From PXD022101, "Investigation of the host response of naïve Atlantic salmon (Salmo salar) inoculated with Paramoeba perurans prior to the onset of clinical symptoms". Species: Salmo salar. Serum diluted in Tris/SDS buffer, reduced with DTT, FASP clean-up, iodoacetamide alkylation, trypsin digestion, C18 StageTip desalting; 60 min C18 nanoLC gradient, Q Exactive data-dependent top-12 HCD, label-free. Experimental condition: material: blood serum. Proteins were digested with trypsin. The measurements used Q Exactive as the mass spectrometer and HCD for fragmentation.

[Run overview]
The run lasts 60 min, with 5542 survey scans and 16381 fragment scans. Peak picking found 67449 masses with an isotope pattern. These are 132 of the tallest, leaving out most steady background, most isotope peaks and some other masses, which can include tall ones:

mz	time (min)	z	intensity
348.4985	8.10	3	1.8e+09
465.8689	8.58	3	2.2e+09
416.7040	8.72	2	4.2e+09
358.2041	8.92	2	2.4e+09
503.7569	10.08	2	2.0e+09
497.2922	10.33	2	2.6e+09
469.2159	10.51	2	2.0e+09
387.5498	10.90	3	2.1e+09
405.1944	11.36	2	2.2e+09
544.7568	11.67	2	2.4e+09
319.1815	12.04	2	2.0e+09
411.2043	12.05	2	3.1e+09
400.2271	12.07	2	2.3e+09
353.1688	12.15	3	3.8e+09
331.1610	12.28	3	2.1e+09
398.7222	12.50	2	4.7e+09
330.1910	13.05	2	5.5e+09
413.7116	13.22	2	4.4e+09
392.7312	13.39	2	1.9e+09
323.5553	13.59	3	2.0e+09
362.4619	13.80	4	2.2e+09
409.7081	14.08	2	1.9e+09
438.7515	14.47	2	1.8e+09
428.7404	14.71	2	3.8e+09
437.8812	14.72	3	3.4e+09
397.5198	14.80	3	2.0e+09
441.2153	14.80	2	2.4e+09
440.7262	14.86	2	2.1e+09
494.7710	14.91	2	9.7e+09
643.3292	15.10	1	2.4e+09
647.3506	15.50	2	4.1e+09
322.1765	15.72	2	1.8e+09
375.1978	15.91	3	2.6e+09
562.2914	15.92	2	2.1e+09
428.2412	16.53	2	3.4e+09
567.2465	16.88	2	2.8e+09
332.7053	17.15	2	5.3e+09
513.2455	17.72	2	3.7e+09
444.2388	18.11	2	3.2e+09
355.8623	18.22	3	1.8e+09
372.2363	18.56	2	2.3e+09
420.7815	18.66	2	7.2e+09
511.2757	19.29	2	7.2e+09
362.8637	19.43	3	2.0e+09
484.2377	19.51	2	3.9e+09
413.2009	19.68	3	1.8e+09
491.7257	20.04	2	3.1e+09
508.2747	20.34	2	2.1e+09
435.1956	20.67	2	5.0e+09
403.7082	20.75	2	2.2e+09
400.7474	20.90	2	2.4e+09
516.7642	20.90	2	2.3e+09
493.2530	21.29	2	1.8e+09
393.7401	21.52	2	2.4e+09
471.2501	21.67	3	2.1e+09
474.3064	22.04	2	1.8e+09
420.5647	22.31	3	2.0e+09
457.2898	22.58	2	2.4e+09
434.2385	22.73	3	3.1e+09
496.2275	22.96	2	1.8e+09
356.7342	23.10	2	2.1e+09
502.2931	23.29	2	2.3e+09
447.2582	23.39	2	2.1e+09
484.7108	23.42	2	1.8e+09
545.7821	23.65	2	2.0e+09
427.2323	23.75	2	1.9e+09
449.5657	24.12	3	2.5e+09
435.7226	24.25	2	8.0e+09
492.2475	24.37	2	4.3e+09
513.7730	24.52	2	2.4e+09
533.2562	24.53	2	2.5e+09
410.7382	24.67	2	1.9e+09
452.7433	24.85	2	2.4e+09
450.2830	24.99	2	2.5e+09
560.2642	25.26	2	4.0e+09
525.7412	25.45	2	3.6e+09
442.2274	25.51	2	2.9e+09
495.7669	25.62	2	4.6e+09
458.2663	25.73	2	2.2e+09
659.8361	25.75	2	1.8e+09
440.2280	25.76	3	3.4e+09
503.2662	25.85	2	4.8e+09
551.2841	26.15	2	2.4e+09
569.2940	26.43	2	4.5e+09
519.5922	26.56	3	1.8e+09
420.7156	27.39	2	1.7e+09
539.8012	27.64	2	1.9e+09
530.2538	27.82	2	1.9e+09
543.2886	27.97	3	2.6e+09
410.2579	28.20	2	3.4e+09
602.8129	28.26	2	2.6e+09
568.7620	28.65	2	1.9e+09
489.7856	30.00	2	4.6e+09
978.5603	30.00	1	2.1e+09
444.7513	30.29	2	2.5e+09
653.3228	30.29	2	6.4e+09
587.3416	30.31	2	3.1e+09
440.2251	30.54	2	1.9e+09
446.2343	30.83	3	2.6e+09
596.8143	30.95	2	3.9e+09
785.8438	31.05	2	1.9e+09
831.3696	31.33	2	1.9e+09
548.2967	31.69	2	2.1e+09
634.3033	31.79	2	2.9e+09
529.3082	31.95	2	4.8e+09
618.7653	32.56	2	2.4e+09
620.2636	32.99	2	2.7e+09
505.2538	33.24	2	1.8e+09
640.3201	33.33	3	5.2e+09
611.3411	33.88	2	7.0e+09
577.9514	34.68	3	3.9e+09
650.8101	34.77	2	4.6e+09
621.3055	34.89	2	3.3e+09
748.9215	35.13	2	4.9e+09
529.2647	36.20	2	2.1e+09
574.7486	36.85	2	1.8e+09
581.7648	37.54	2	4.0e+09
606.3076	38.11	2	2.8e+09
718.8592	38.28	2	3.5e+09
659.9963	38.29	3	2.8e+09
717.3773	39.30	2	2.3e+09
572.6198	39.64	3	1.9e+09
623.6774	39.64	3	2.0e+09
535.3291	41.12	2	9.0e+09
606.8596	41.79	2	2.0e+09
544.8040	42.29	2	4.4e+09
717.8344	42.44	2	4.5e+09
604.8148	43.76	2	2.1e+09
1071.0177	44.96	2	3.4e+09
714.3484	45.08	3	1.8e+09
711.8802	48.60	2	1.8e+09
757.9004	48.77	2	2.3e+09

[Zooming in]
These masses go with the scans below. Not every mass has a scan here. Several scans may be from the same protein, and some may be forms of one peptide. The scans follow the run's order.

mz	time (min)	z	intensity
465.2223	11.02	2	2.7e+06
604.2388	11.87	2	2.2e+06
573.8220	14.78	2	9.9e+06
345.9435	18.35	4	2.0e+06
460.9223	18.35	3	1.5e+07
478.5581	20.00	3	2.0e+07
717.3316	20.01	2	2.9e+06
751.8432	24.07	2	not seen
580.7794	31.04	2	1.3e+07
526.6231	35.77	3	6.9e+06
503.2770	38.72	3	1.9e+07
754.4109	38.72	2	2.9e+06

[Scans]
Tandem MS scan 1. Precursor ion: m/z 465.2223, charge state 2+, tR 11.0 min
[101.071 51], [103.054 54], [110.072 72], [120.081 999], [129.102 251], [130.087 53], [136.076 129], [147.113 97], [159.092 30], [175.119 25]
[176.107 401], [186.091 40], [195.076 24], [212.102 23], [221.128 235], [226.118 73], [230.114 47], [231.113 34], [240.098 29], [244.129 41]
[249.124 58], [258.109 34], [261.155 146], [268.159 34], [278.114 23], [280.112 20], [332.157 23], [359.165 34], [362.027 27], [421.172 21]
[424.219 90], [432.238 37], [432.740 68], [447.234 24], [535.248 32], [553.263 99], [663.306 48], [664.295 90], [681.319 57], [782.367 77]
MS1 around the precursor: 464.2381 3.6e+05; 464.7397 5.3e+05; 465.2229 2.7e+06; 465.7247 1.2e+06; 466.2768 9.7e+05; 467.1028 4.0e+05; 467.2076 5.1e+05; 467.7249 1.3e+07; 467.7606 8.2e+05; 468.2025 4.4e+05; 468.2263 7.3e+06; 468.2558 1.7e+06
Interpretation: FTQEYNK
Certainty: 0.99
Source protein: Clusterin (CLUS, C0H9Y2)
Peaks accounted for:
[101.071 51] = Imm-Q, [103.054 54] = unknown, [110.072 72] = unknown, [120.081 999] = Imm-F, [129.102 251] = y_1-H2O, [130.087 53] = y_1-NH3, [136.076 129] = Imm-Y, [147.113 97] = y_1, [159.092 30] = unknown, [175.119 25] = unknown
[176.107 401] = unknown, [186.091 40] = unknown, [195.076 24] = unknown, [212.102 23] = TQ-H2O internal, [221.128 235] = a_2, [226.118 73] = unknown, [230.114 47] = TQ internal, [231.113 34] = b_2-H2O, [240.098 29] = QE-H2O internal, [244.129 41] = y_2-NH3
[249.124 58] = b_2, [258.109 34] = QE internal, [261.155 146] = y_2, [268.159 34] = unknown, [278.114 23] = YN internal, [280.112 20] = unknown, [332.157 23] = y_5-H2O++, [359.165 34] = unknown, [362.027 27] = unknown, [421.172 21] = QEY internal
[424.219 90] = y_3, [432.238 37] = unknown, [432.740 68] = unknown, [447.234 24] = unknown, [535.248 32] = y_4-H2O, [553.263 99] = y_4, [663.306 48] = y_5-H2O, [664.295 90] = y_5-NH3, [681.319 57] = y_5, [782.367 77] = y_6

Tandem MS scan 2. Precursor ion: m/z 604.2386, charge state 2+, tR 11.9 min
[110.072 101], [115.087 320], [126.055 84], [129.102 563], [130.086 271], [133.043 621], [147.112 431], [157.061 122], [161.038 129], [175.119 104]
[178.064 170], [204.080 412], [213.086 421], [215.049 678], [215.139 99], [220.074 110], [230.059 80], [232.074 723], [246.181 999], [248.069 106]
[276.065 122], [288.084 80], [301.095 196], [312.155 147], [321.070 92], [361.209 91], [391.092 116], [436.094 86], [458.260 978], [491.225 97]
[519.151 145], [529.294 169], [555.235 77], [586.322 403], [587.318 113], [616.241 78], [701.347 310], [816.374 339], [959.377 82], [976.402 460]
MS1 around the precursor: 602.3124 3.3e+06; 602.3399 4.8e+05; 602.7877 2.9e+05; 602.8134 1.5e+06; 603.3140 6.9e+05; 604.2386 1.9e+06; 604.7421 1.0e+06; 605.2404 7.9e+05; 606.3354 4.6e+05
Interpretation: AC[Carbamidomethyl]C[Carbamidomethyl]DDGAPDVK
Certainty: 0.99
Source protein: a variant or close relative of Fibulin-1 (FBLN1, B5X3N0)
Peaks accounted for:
[110.072 101] = unknown, [115.087 320] = unknown, [126.055 84] = unknown, [129.102 563] = y_1-H2O, [130.086 271] = y_1-NH3, [133.043 621] = Imm-C(cam), [147.112 431] = y_1, [157.061 122] = unknown, [161.038 129] = unknown, [175.119 104] = unknown
[178.064 170] = unknown, [204.080 412] = a_2, [213.086 421] = PD internal, [215.049 678] = unknown, [215.139 99] = unknown, [220.074 110] = unknown, [230.059 80] = unknown, [232.074 723] = b_2, [246.181 999] = y_2, [248.069 106] = C[Carbamidomethyl]D-CO internal
[276.065 122] = C[Carbamidomethyl]D internal, [288.084 80] = DDG internal, [301.095 196] = unknown, [312.155 147] = PDV internal, [321.070 92] = C[Carbamidomethyl]C[Carbamidomethyl] internal, [361.209 91] = y_3, [391.092 116] = C[Carbamidomethyl]DD internal, [436.094 86] = C[Carbamidomethyl]C[Carbamidomethyl]D internal, [458.260 978] = y_4, [491.225 97] = unknown
[519.151 145] = unknown, [529.294 169] = y_5, [555.235 77] = unknown, [586.322 403] = y_6, [587.318 113] = unknown, [616.241 78] = unknown, [701.347 310] = y_7, [816.374 339] = y_8, [959.377 82] = y_9-NH3, [976.402 460] = y_9

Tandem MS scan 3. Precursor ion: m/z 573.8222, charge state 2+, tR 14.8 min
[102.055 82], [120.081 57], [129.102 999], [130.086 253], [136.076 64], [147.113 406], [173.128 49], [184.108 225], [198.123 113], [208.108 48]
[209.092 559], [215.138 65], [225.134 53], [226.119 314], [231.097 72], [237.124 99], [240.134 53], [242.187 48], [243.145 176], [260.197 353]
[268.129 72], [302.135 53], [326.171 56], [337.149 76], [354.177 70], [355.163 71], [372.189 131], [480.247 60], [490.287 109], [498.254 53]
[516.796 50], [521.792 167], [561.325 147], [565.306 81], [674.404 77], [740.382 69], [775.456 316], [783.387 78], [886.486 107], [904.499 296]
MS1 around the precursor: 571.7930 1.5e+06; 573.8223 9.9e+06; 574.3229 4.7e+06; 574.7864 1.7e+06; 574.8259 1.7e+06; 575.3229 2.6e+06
Interpretation: NKETLATEIK
Certainty: 0.99
Source protein: Glutathione S-transferase A (GSTA, B9EM96)
Peaks accounted for:
[102.055 82] = Imm-E, [120.081 57] = unknown, [129.102 999] = y_1-H2O, [130.086 253] = y_1-NH3, [136.076 64] = unknown, [147.113 406] = y_1, [173.128 49] = unknown, [184.108 225] = unknown, [198.123 113] = unknown, [208.108 48] = unknown
[209.092 559] = unknown, [215.138 65] = TL internal, [225.134 53] = b_2-H2O, [226.119 314] = b_2-NH3, [231.097 72] = ET internal, [237.124 99] = unknown, [240.134 53] = unknown, [242.187 48] = y_2-H2O, [243.145 176] = b_2, [260.197 353] = y_2
[268.129 72] = unknown, [302.135 53] = ATE internal, [326.171 56] = unknown, [337.149 76] = unknown, [354.177 70] = b_3-H2O, [355.163 71] = b_3-NH3, [372.189 131] = b_3, [480.247 60] = unknown, [490.287 109] = y_4, [498.254 53] = unknown
[516.796 50] = y_9++, [521.792 167] = unknown, [561.325 147] = y_5, [565.306 81] = precursor-NH3++, [674.404 77] = y_6, [740.382 69] = unknown, [775.456 316] = y_7, [783.387 78] = unknown, [886.486 107] = y_8-H2O, [904.499 296] = y_8

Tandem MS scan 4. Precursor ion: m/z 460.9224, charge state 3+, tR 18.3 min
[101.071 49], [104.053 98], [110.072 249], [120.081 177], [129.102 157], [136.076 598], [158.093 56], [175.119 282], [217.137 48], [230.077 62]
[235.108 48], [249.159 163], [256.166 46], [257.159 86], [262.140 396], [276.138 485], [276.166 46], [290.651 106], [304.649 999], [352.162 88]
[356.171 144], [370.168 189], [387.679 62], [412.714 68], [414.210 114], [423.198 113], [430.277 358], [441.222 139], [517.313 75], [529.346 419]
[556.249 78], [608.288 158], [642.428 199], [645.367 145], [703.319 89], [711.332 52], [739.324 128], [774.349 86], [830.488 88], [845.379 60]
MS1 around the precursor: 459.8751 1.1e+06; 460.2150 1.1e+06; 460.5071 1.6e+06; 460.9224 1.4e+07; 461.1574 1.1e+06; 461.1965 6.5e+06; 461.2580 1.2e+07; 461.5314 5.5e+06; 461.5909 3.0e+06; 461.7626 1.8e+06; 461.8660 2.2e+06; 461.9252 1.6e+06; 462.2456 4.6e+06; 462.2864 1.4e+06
Interpretation: RQEHGMIVGVVR
Certainty: 0.99
Source protein: Fibulin-1 (FBLN1, B5X3N0)
Peaks accounted for:
[101.071 49] = Imm-Q, [104.053 98] = Imm-M, [110.072 249] = Imm-H, [120.081 177] = unknown, [129.102 157] = unknown, [136.076 598] = unknown, [158.093 56] = y_1-NH3, [175.119 282] = y_1, [217.137 48] = unknown, [230.077 62] = unknown
[235.108 48] = unknown, [249.159 163] = unknown, [256.166 46] = VGV internal, [257.159 86] = y_2-NH3, [262.140 396] = unknown, [276.138 485] = b_4++, [276.166 46] = unknown, [290.651 106] = unknown, [304.649 999] = b_5++, [352.162 88] = unknown
[356.171 144] = unknown, [370.168 189] = b_6++, [387.679 62] = unknown, [412.714 68] = unknown, [414.210 114] = b_3, [423.198 113] = unknown, [430.277 358] = y_4, [441.222 139] = unknown, [517.313 75] = unknown, [529.346 419] = y_5
[556.249 78] = unknown, [608.288 158] = b_5, [642.428 199] = y_6, [645.367 145] = unknown, [703.319 89] = unknown, [711.332 52] = a_6, [739.324 128] = b_6, [774.349 86] = unknown, [830.488 88] = y_8, [845.379 60] = unknown
Probable co-eluting peptide: NDGSYAAFDHER [z=3] - b_2 230.077, y_3 441.222, y_4 556.249, y_5 703.319, y_6 774.349

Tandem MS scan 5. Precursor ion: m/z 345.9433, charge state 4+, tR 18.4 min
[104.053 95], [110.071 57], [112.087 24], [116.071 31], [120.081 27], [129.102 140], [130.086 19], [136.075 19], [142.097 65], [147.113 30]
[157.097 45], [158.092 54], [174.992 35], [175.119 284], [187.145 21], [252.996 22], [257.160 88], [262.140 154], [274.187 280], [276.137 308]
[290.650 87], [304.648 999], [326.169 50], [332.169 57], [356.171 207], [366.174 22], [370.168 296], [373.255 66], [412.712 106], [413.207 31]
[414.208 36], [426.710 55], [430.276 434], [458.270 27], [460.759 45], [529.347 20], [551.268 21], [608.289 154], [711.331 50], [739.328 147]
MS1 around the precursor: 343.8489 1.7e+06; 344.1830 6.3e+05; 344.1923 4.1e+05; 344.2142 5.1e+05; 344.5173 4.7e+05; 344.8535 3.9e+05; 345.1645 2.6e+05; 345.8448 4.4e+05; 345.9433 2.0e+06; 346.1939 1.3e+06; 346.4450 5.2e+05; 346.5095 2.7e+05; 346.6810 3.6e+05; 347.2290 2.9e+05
Same neutral mass as scan 4, in a different charge state and at about the same time. Shared peaks include scan 4's b_4++, b_5, b_5++, b_6, b_6++, y_1, y_4 and y_5.
Interpretation: RQEHGMIVGVVR
Certainty: 0.99
Source protein: Fibulin-1 (FBLN1, B5X3N0)
Peaks accounted for:
[104.053 95] = Imm-M, [110.071 57] = Imm-H, [112.087 24] = Imm-R-NH3, [116.071 31] = unknown, [120.081 27] = unknown, [129.102 140] = VG-CO internal, [130.086 19] = unknown, [136.075 19] = unknown, [142.097 65] = unknown, [147.113 30] = unknown
[157.097 45] = VG internal, [158.092 54] = y_1-NH3, [174.992 35] = unknown, [175.119 284] = y_1, [187.145 21] = unknown, [252.996 22] = unknown, [257.160 88] = y_2-NH3, [262.140 154] = unknown, [274.187 280] = y_2, [276.137 308] = b_4++
[290.650 87] = unknown, [304.648 999] = b_5++, [326.169 50] = unknown, [332.169 57] = unknown, [356.171 207] = unknown, [366.174 22] = unknown, [370.168 296] = b_6++, [373.255 66] = y_3, [412.712 106] = unknown, [413.207 31] = unknown
[414.208 36] = b_3, [426.710 55] = b_7++, [430.276 434] = y_4, [458.270 27] = unknown, [460.759 45] = unknown, [529.347 20] = y_5, [551.268 21] = b_4, [608.289 154] = b_5, [711.331 50] = a_6, [739.328 147] = b_6

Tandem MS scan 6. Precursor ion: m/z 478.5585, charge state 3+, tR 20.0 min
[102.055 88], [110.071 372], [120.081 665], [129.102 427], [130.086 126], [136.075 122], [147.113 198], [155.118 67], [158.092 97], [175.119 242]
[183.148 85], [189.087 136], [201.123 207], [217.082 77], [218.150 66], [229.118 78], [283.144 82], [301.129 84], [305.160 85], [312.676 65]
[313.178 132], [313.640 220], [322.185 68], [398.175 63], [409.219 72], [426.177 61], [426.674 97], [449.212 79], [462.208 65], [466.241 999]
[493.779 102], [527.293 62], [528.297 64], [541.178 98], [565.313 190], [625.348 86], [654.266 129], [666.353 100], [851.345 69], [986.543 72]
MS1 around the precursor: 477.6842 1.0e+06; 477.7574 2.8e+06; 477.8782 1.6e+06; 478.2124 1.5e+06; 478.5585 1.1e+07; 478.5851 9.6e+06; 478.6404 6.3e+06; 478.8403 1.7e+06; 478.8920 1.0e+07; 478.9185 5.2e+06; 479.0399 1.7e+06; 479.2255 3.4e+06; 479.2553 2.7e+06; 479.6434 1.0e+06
Interpretation: GGEHC[Carbamidomethyl]INTVGSFR
Certainty: 0.99
Source protein: Fibulin-1 (FBLN1, B5X3N0)
Peaks accounted for:
[102.055 88] = Imm-E, [110.071 372] = Imm-H, [120.081 665] = Imm-F, [129.102 427] = unknown, [130.086 126] = unknown, [136.075 122] = unknown, [147.113 198] = unknown, [155.118 67] = unknown, [158.092 97] = y_1-NH3, [175.119 242] = y_1
[183.148 85] = unknown, [189.087 136] = unknown, [201.123 207] = TV internal, [217.082 77] = unknown, [218.150 66] = unknown, [229.118 78] = unknown, [283.144 82] = unknown, [301.129 84] = unknown, [305.160 85] = y_2-NH3, [312.676 65] = unknown
[313.178 132] = unknown, [313.640 220] = unknown, [322.185 68] = y_2, [398.175 63] = unknown, [409.219 72] = y_3, [426.177 61] = b_8-H2O++, [426.674 97] = b_8-NH3++, [449.212 79] = y_4-NH3, [462.208 65] = unknown, [466.241 999] = y_4
[493.779 102] = unknown, [527.293 62] = unknown, [528.297 64] = unknown, [541.178 98] = b_5, [565.313 190] = y_5, [625.348 86] = unknown, [654.266 129] = b_6, [666.353 100] = y_6, [851.345 69] = b_8-H2O, [986.543 72] = unknown

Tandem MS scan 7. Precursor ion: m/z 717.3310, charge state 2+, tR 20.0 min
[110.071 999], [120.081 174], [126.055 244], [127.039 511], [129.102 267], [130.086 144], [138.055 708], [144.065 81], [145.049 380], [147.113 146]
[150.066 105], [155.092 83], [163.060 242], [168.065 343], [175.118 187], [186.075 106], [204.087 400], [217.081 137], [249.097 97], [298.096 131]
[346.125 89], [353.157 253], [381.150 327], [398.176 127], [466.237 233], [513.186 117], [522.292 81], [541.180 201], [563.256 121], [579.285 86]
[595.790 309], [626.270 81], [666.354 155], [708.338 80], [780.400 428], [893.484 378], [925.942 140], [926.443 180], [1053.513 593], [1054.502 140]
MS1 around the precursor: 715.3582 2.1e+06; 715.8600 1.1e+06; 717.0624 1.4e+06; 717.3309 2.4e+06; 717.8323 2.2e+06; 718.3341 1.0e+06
The same neutral mass as scan 6, in a different charge state and at about the same time. Recurring here: scan 6's b_5, y_1, y_4 and y_6.
Interpretation: GGEHC[Carbamidomethyl]INTVGSFR
Certainty: 0.99
Source protein: Fibulin-1 (FBLN1, B5X3N0)
Peaks accounted for:
[110.071 999] = Imm-H, [120.081 174] = Imm-F, [126.055 244] = unknown, [127.039 511] = unknown, [129.102 267] = unknown, [130.086 144] = unknown, [138.055 708] = unknown, [144.065 81] = unknown, [145.049 380] = unknown, [147.113 146] = unknown
[150.066 105] = unknown, [155.092 83] = unknown, [163.060 242] = unknown, [168.065 343] = unknown, [175.118 187] = y_1, [186.075 106] = unknown, [204.087 400] = unknown, [217.081 137] = unknown, [249.097 97] = unknown, [298.096 131] = HC[Carbamidomethyl] internal
[346.125 89] = unknown, [353.157 253] = a_4, [381.150 327] = b_4, [398.176 127] = unknown, [466.237 233] = y_4, [513.186 117] = a_5, [522.292 81] = unknown, [541.180 201] = b_5, [563.256 121] = unknown, [579.285 86] = unknown
[595.790 309] = y_10++, [626.270 81] = unknown, [666.354 155] = y_6, [708.338 80] = unknown, [780.400 428] = y_7, [893.484 378] = y_8, [925.942 140] = unknown, [926.443 180] = unknown, [1053.513 593] = y_9, [1054.502 140] = unknown

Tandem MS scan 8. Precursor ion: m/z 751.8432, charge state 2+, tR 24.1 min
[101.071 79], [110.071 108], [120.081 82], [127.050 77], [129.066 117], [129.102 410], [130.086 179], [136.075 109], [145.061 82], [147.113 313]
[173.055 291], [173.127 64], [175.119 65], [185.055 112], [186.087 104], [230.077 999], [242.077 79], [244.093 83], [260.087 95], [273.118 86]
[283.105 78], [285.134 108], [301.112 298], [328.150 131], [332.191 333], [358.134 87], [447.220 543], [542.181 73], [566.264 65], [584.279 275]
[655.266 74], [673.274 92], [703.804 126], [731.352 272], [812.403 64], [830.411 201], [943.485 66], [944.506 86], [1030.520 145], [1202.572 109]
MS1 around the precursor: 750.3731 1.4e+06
Interpretation: DGGAGDSLVFHN[Deamidated]GQK
Certainty: 0.98
Source protein: Microfibril-associated glycoprotein 4-like isoform X1 (LOC106591053, A0A1S3QCJ5)
Peaks accounted for:
[101.071 79] = Imm-Q, [110.071 108] = Imm-H, [120.081 82] = Imm-F, [127.050 77] = unknown, [129.066 117] = GA internal, [129.102 410] = y_1-H2O, [130.086 179] = y_1-NH3, [136.075 109] = unknown, [145.061 82] = a_2, [147.113 313] = y_1
[173.055 291] = b_2, [173.127 64] = unknown, [175.119 65] = unknown, [185.055 112] = unknown, [186.087 104] = GQ internal, [230.077 999] = b_3, [242.077 79] = GDS-H2O internal, [244.093 83] = AGD internal, [260.087 95] = GDS internal, [273.118 86] = a_4
[283.105 78] = b_4-H2O, [285.134 108] = FH internal, [301.112 298] = b_4, [328.150 131] = unknown, [332.191 333] = y_3, [358.134 87] = b_5, [447.220 543] = y_4, [542.181 73] = b_7-H2O, [566.264 65] = unknown, [584.279 275] = y_5
[655.266 74] = b_8-H2O, [673.274 92] = b_8, [703.804 126] = unknown, [731.352 272] = y_6, [812.403 64] = unknown, [830.411 201] = y_7, [943.485 66] = y_8, [944.506 86] = unknown, [1030.520 145] = y_9, [1202.572 109] = y_11

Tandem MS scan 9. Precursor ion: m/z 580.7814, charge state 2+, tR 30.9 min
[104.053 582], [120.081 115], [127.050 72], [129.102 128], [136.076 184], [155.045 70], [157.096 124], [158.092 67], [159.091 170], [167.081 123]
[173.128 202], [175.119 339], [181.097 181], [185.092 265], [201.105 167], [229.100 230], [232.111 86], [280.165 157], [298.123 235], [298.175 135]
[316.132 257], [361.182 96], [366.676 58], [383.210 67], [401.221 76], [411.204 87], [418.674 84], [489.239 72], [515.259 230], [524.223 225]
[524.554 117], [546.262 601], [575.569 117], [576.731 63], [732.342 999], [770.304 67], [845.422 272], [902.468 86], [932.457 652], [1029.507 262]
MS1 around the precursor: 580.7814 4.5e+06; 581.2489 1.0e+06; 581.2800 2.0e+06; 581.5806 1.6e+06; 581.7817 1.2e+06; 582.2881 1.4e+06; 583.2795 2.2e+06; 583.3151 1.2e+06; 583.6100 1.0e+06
Interpretation: MPSIWGQGER
Certainty: 0.99
Source protein: Clusterin (CLUS, C0H9Y2)
Peaks accounted for:
[104.053 582] = Imm-M, [120.081 115] = unknown, [127.050 72] = unknown, [129.102 128] = unknown, [136.076 184] = unknown, [155.045 70] = unknown, [157.096 124] = PS-CO internal, [158.092 67] = y_1-NH3, [159.091 170] = Imm-W, [167.081 123] = PS-H2O internal
[173.128 202] = unknown, [175.119 339] = y_1, [181.097 181] = unknown, [185.092 265] = PS internal, [201.105 167] = a_2, [229.100 230] = b_2, [232.111 86] = unknown, [280.165 157] = PSI-H2O internal, [298.123 235] = b_3-H2O, [298.175 135] = PSI internal
[316.132 257] = b_3, [361.182 96] = y_3, [366.676 58] = y_6++, [383.210 67] = unknown, [401.221 76] = unknown, [411.204 87] = b_4-H2O, [418.674 84] = unknown, [489.239 72] = y_4, [515.259 230] = y_9++, [524.223 225] = unknown
[524.554 117] = unknown, [546.262 601] = y_5, [575.569 117] = unknown, [576.731 63] = unknown, [732.342 999] = y_6, [770.304 67] = unknown, [845.422 272] = y_7, [902.468 86] = unknown, [932.457 652] = y_8, [1029.507 262] = y_9

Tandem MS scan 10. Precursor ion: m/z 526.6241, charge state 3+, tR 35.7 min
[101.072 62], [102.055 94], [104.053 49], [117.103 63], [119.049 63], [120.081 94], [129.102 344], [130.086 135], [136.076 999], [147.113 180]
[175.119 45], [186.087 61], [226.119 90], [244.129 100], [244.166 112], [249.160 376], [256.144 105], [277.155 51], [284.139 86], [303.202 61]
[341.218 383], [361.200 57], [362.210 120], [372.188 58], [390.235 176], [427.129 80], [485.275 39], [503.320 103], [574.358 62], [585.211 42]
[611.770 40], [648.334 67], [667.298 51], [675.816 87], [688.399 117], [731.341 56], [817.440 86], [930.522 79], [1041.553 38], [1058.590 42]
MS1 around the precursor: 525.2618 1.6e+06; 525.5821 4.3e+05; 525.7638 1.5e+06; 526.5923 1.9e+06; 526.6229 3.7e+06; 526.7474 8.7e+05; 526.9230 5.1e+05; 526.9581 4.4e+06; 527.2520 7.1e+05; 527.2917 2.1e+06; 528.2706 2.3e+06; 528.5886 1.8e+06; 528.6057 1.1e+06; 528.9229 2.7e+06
Interpretation: YLDKQIENAISGVK
Certainty: 0.99
Source protein: Clusterin (CLUS, C0H9Y2)
Peaks accounted for:
[101.072 62] = Imm-Q, [102.055 94] = Imm-E, [104.053 49] = unknown, [117.103 63] = unknown, [119.049 63] = unknown, [120.081 94] = unknown, [129.102 344] = y_1-H2O, [130.086 135] = y_1-NH3, [136.076 999] = Imm-Y, [147.113 180] = y_1
[175.119 45] = unknown, [186.087 61] = NA internal, [226.119 90] = unknown, [244.129 100] = DK internal, [244.166 112] = unknown, [249.160 376] = a_2, [256.144 105] = unknown, [277.155 51] = b_2, [284.139 86] = unknown, [303.202 61] = y_3
[341.218 383] = unknown, [361.200 57] = unknown, [362.210 120] = unknown, [372.188 58] = DKQ internal, [390.235 176] = y_4, [427.129 80] = unknown, [485.275 39] = LDKQ internal, [503.320 103] = y_5, [574.358 62] = y_6, [585.211 42] = unknown
[611.770 40] = unknown, [648.334 67] = b_5, [667.298 51] = unknown, [675.816 87] = unknown, [688.399 117] = y_7, [731.341 56] = unknown, [817.440 86] = y_8, [930.522 79] = y_9, [1041.553 38] = y_10-NH3, [1058.590 42] = y_10

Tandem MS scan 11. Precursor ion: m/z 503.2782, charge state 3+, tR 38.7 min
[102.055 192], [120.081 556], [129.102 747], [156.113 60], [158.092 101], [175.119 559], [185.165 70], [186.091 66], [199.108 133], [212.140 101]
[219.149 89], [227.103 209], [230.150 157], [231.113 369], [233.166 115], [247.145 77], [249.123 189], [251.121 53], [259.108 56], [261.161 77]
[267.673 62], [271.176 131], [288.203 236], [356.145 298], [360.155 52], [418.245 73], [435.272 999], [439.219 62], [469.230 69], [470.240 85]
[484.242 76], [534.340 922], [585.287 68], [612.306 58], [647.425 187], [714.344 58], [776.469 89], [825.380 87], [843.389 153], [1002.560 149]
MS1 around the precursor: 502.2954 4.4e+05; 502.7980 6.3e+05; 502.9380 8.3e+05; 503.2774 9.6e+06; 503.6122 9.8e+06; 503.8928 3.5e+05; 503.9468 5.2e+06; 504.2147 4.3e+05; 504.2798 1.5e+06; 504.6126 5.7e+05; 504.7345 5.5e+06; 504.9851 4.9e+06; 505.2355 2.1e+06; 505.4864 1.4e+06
Interpretation: EFTKPEEIVFLR
Certainty: 0.99
Source protein: Fibulin-1 (FBLN1, B5X3N0)
Peaks accounted for:
[102.055 192] = a_1, [120.081 556] = Imm-F, [129.102 747] = unknown, [156.113 60] = unknown, [158.092 101] = y_1-NH3, [175.119 559] = y_1, [185.165 70] = unknown, [186.091 66] = unknown, [199.108 133] = PE-CO internal, [212.140 101] = TK-H2O internal
[219.149 89] = VF-CO internal, [227.103 209] = PE internal, [230.150 157] = TK internal, [231.113 369] = unknown, [233.166 115] = FL-CO internal, [247.145 77] = VF internal, [249.123 189] = a_2, [251.121 53] = unknown, [259.108 56] = b_2-H2O, [261.161 77] = FL internal
[267.673 62] = y_4++, [271.176 131] = y_2-NH3, [288.203 236] = y_2, [356.145 298] = PEE internal, [360.155 52] = b_3-H2O, [418.245 73] = y_3-NH3, [435.272 999] = y_3, [439.219 62] = unknown, [469.230 69] = PEEI internal, [470.240 85] = unknown
[484.242 76] = KPEE internal, [534.340 922] = y_4, [585.287 68] = unknown, [612.306 58] = unknown, [647.425 187] = y_5, [714.344 58] = b_6-H2O, [776.469 89] = y_6, [825.380 87] = unknown, [843.389 153] = b_7-H2O, [1002.560 149] = y_8

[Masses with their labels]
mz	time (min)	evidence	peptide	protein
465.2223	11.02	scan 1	FTQEYNK	CLUS
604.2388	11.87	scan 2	AC[Carbamidomethyl]C[Carbamidomethyl]DDGAPDVK	a variant or close relative of FBLN1
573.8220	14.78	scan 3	NKETLATEIK	GSTA
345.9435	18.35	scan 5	RQEHGMIVGVVR	FBLN1
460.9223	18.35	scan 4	RQEHGMIVGVVR	FBLN1
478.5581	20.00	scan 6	GGEHC[Carbamidomethyl]INTVGSFR	FBLN1
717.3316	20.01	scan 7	GGEHC[Carbamidomethyl]INTVGSFR	FBLN1
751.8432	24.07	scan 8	DGGAGDSLVFHN[Deamidated]GQK	Microfibril-associated glycoprotein 4-like isoform X1 (A0A1S3QCJ5)
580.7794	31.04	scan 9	MPSIWGQGER	CLUS
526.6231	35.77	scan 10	YLDKQIENAISGVK	CLUS
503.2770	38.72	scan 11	EFTKPEEIVFLR	FBLN1
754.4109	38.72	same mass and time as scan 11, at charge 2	EFTKPEEIVFLR	FBLN1

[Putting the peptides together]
- Scans 1, 9 and 10: 3 peptides of Clusterin (CLUS, C0H9Y2). These scans cover residues 39-52, 213-222 and 356-362 of its 468 residues.
- Scans 2, 4, 5, 6, 7 and 11: 4 peptides of Fibulin-1 (FBLN1, B5X3N0) or of its close relatives.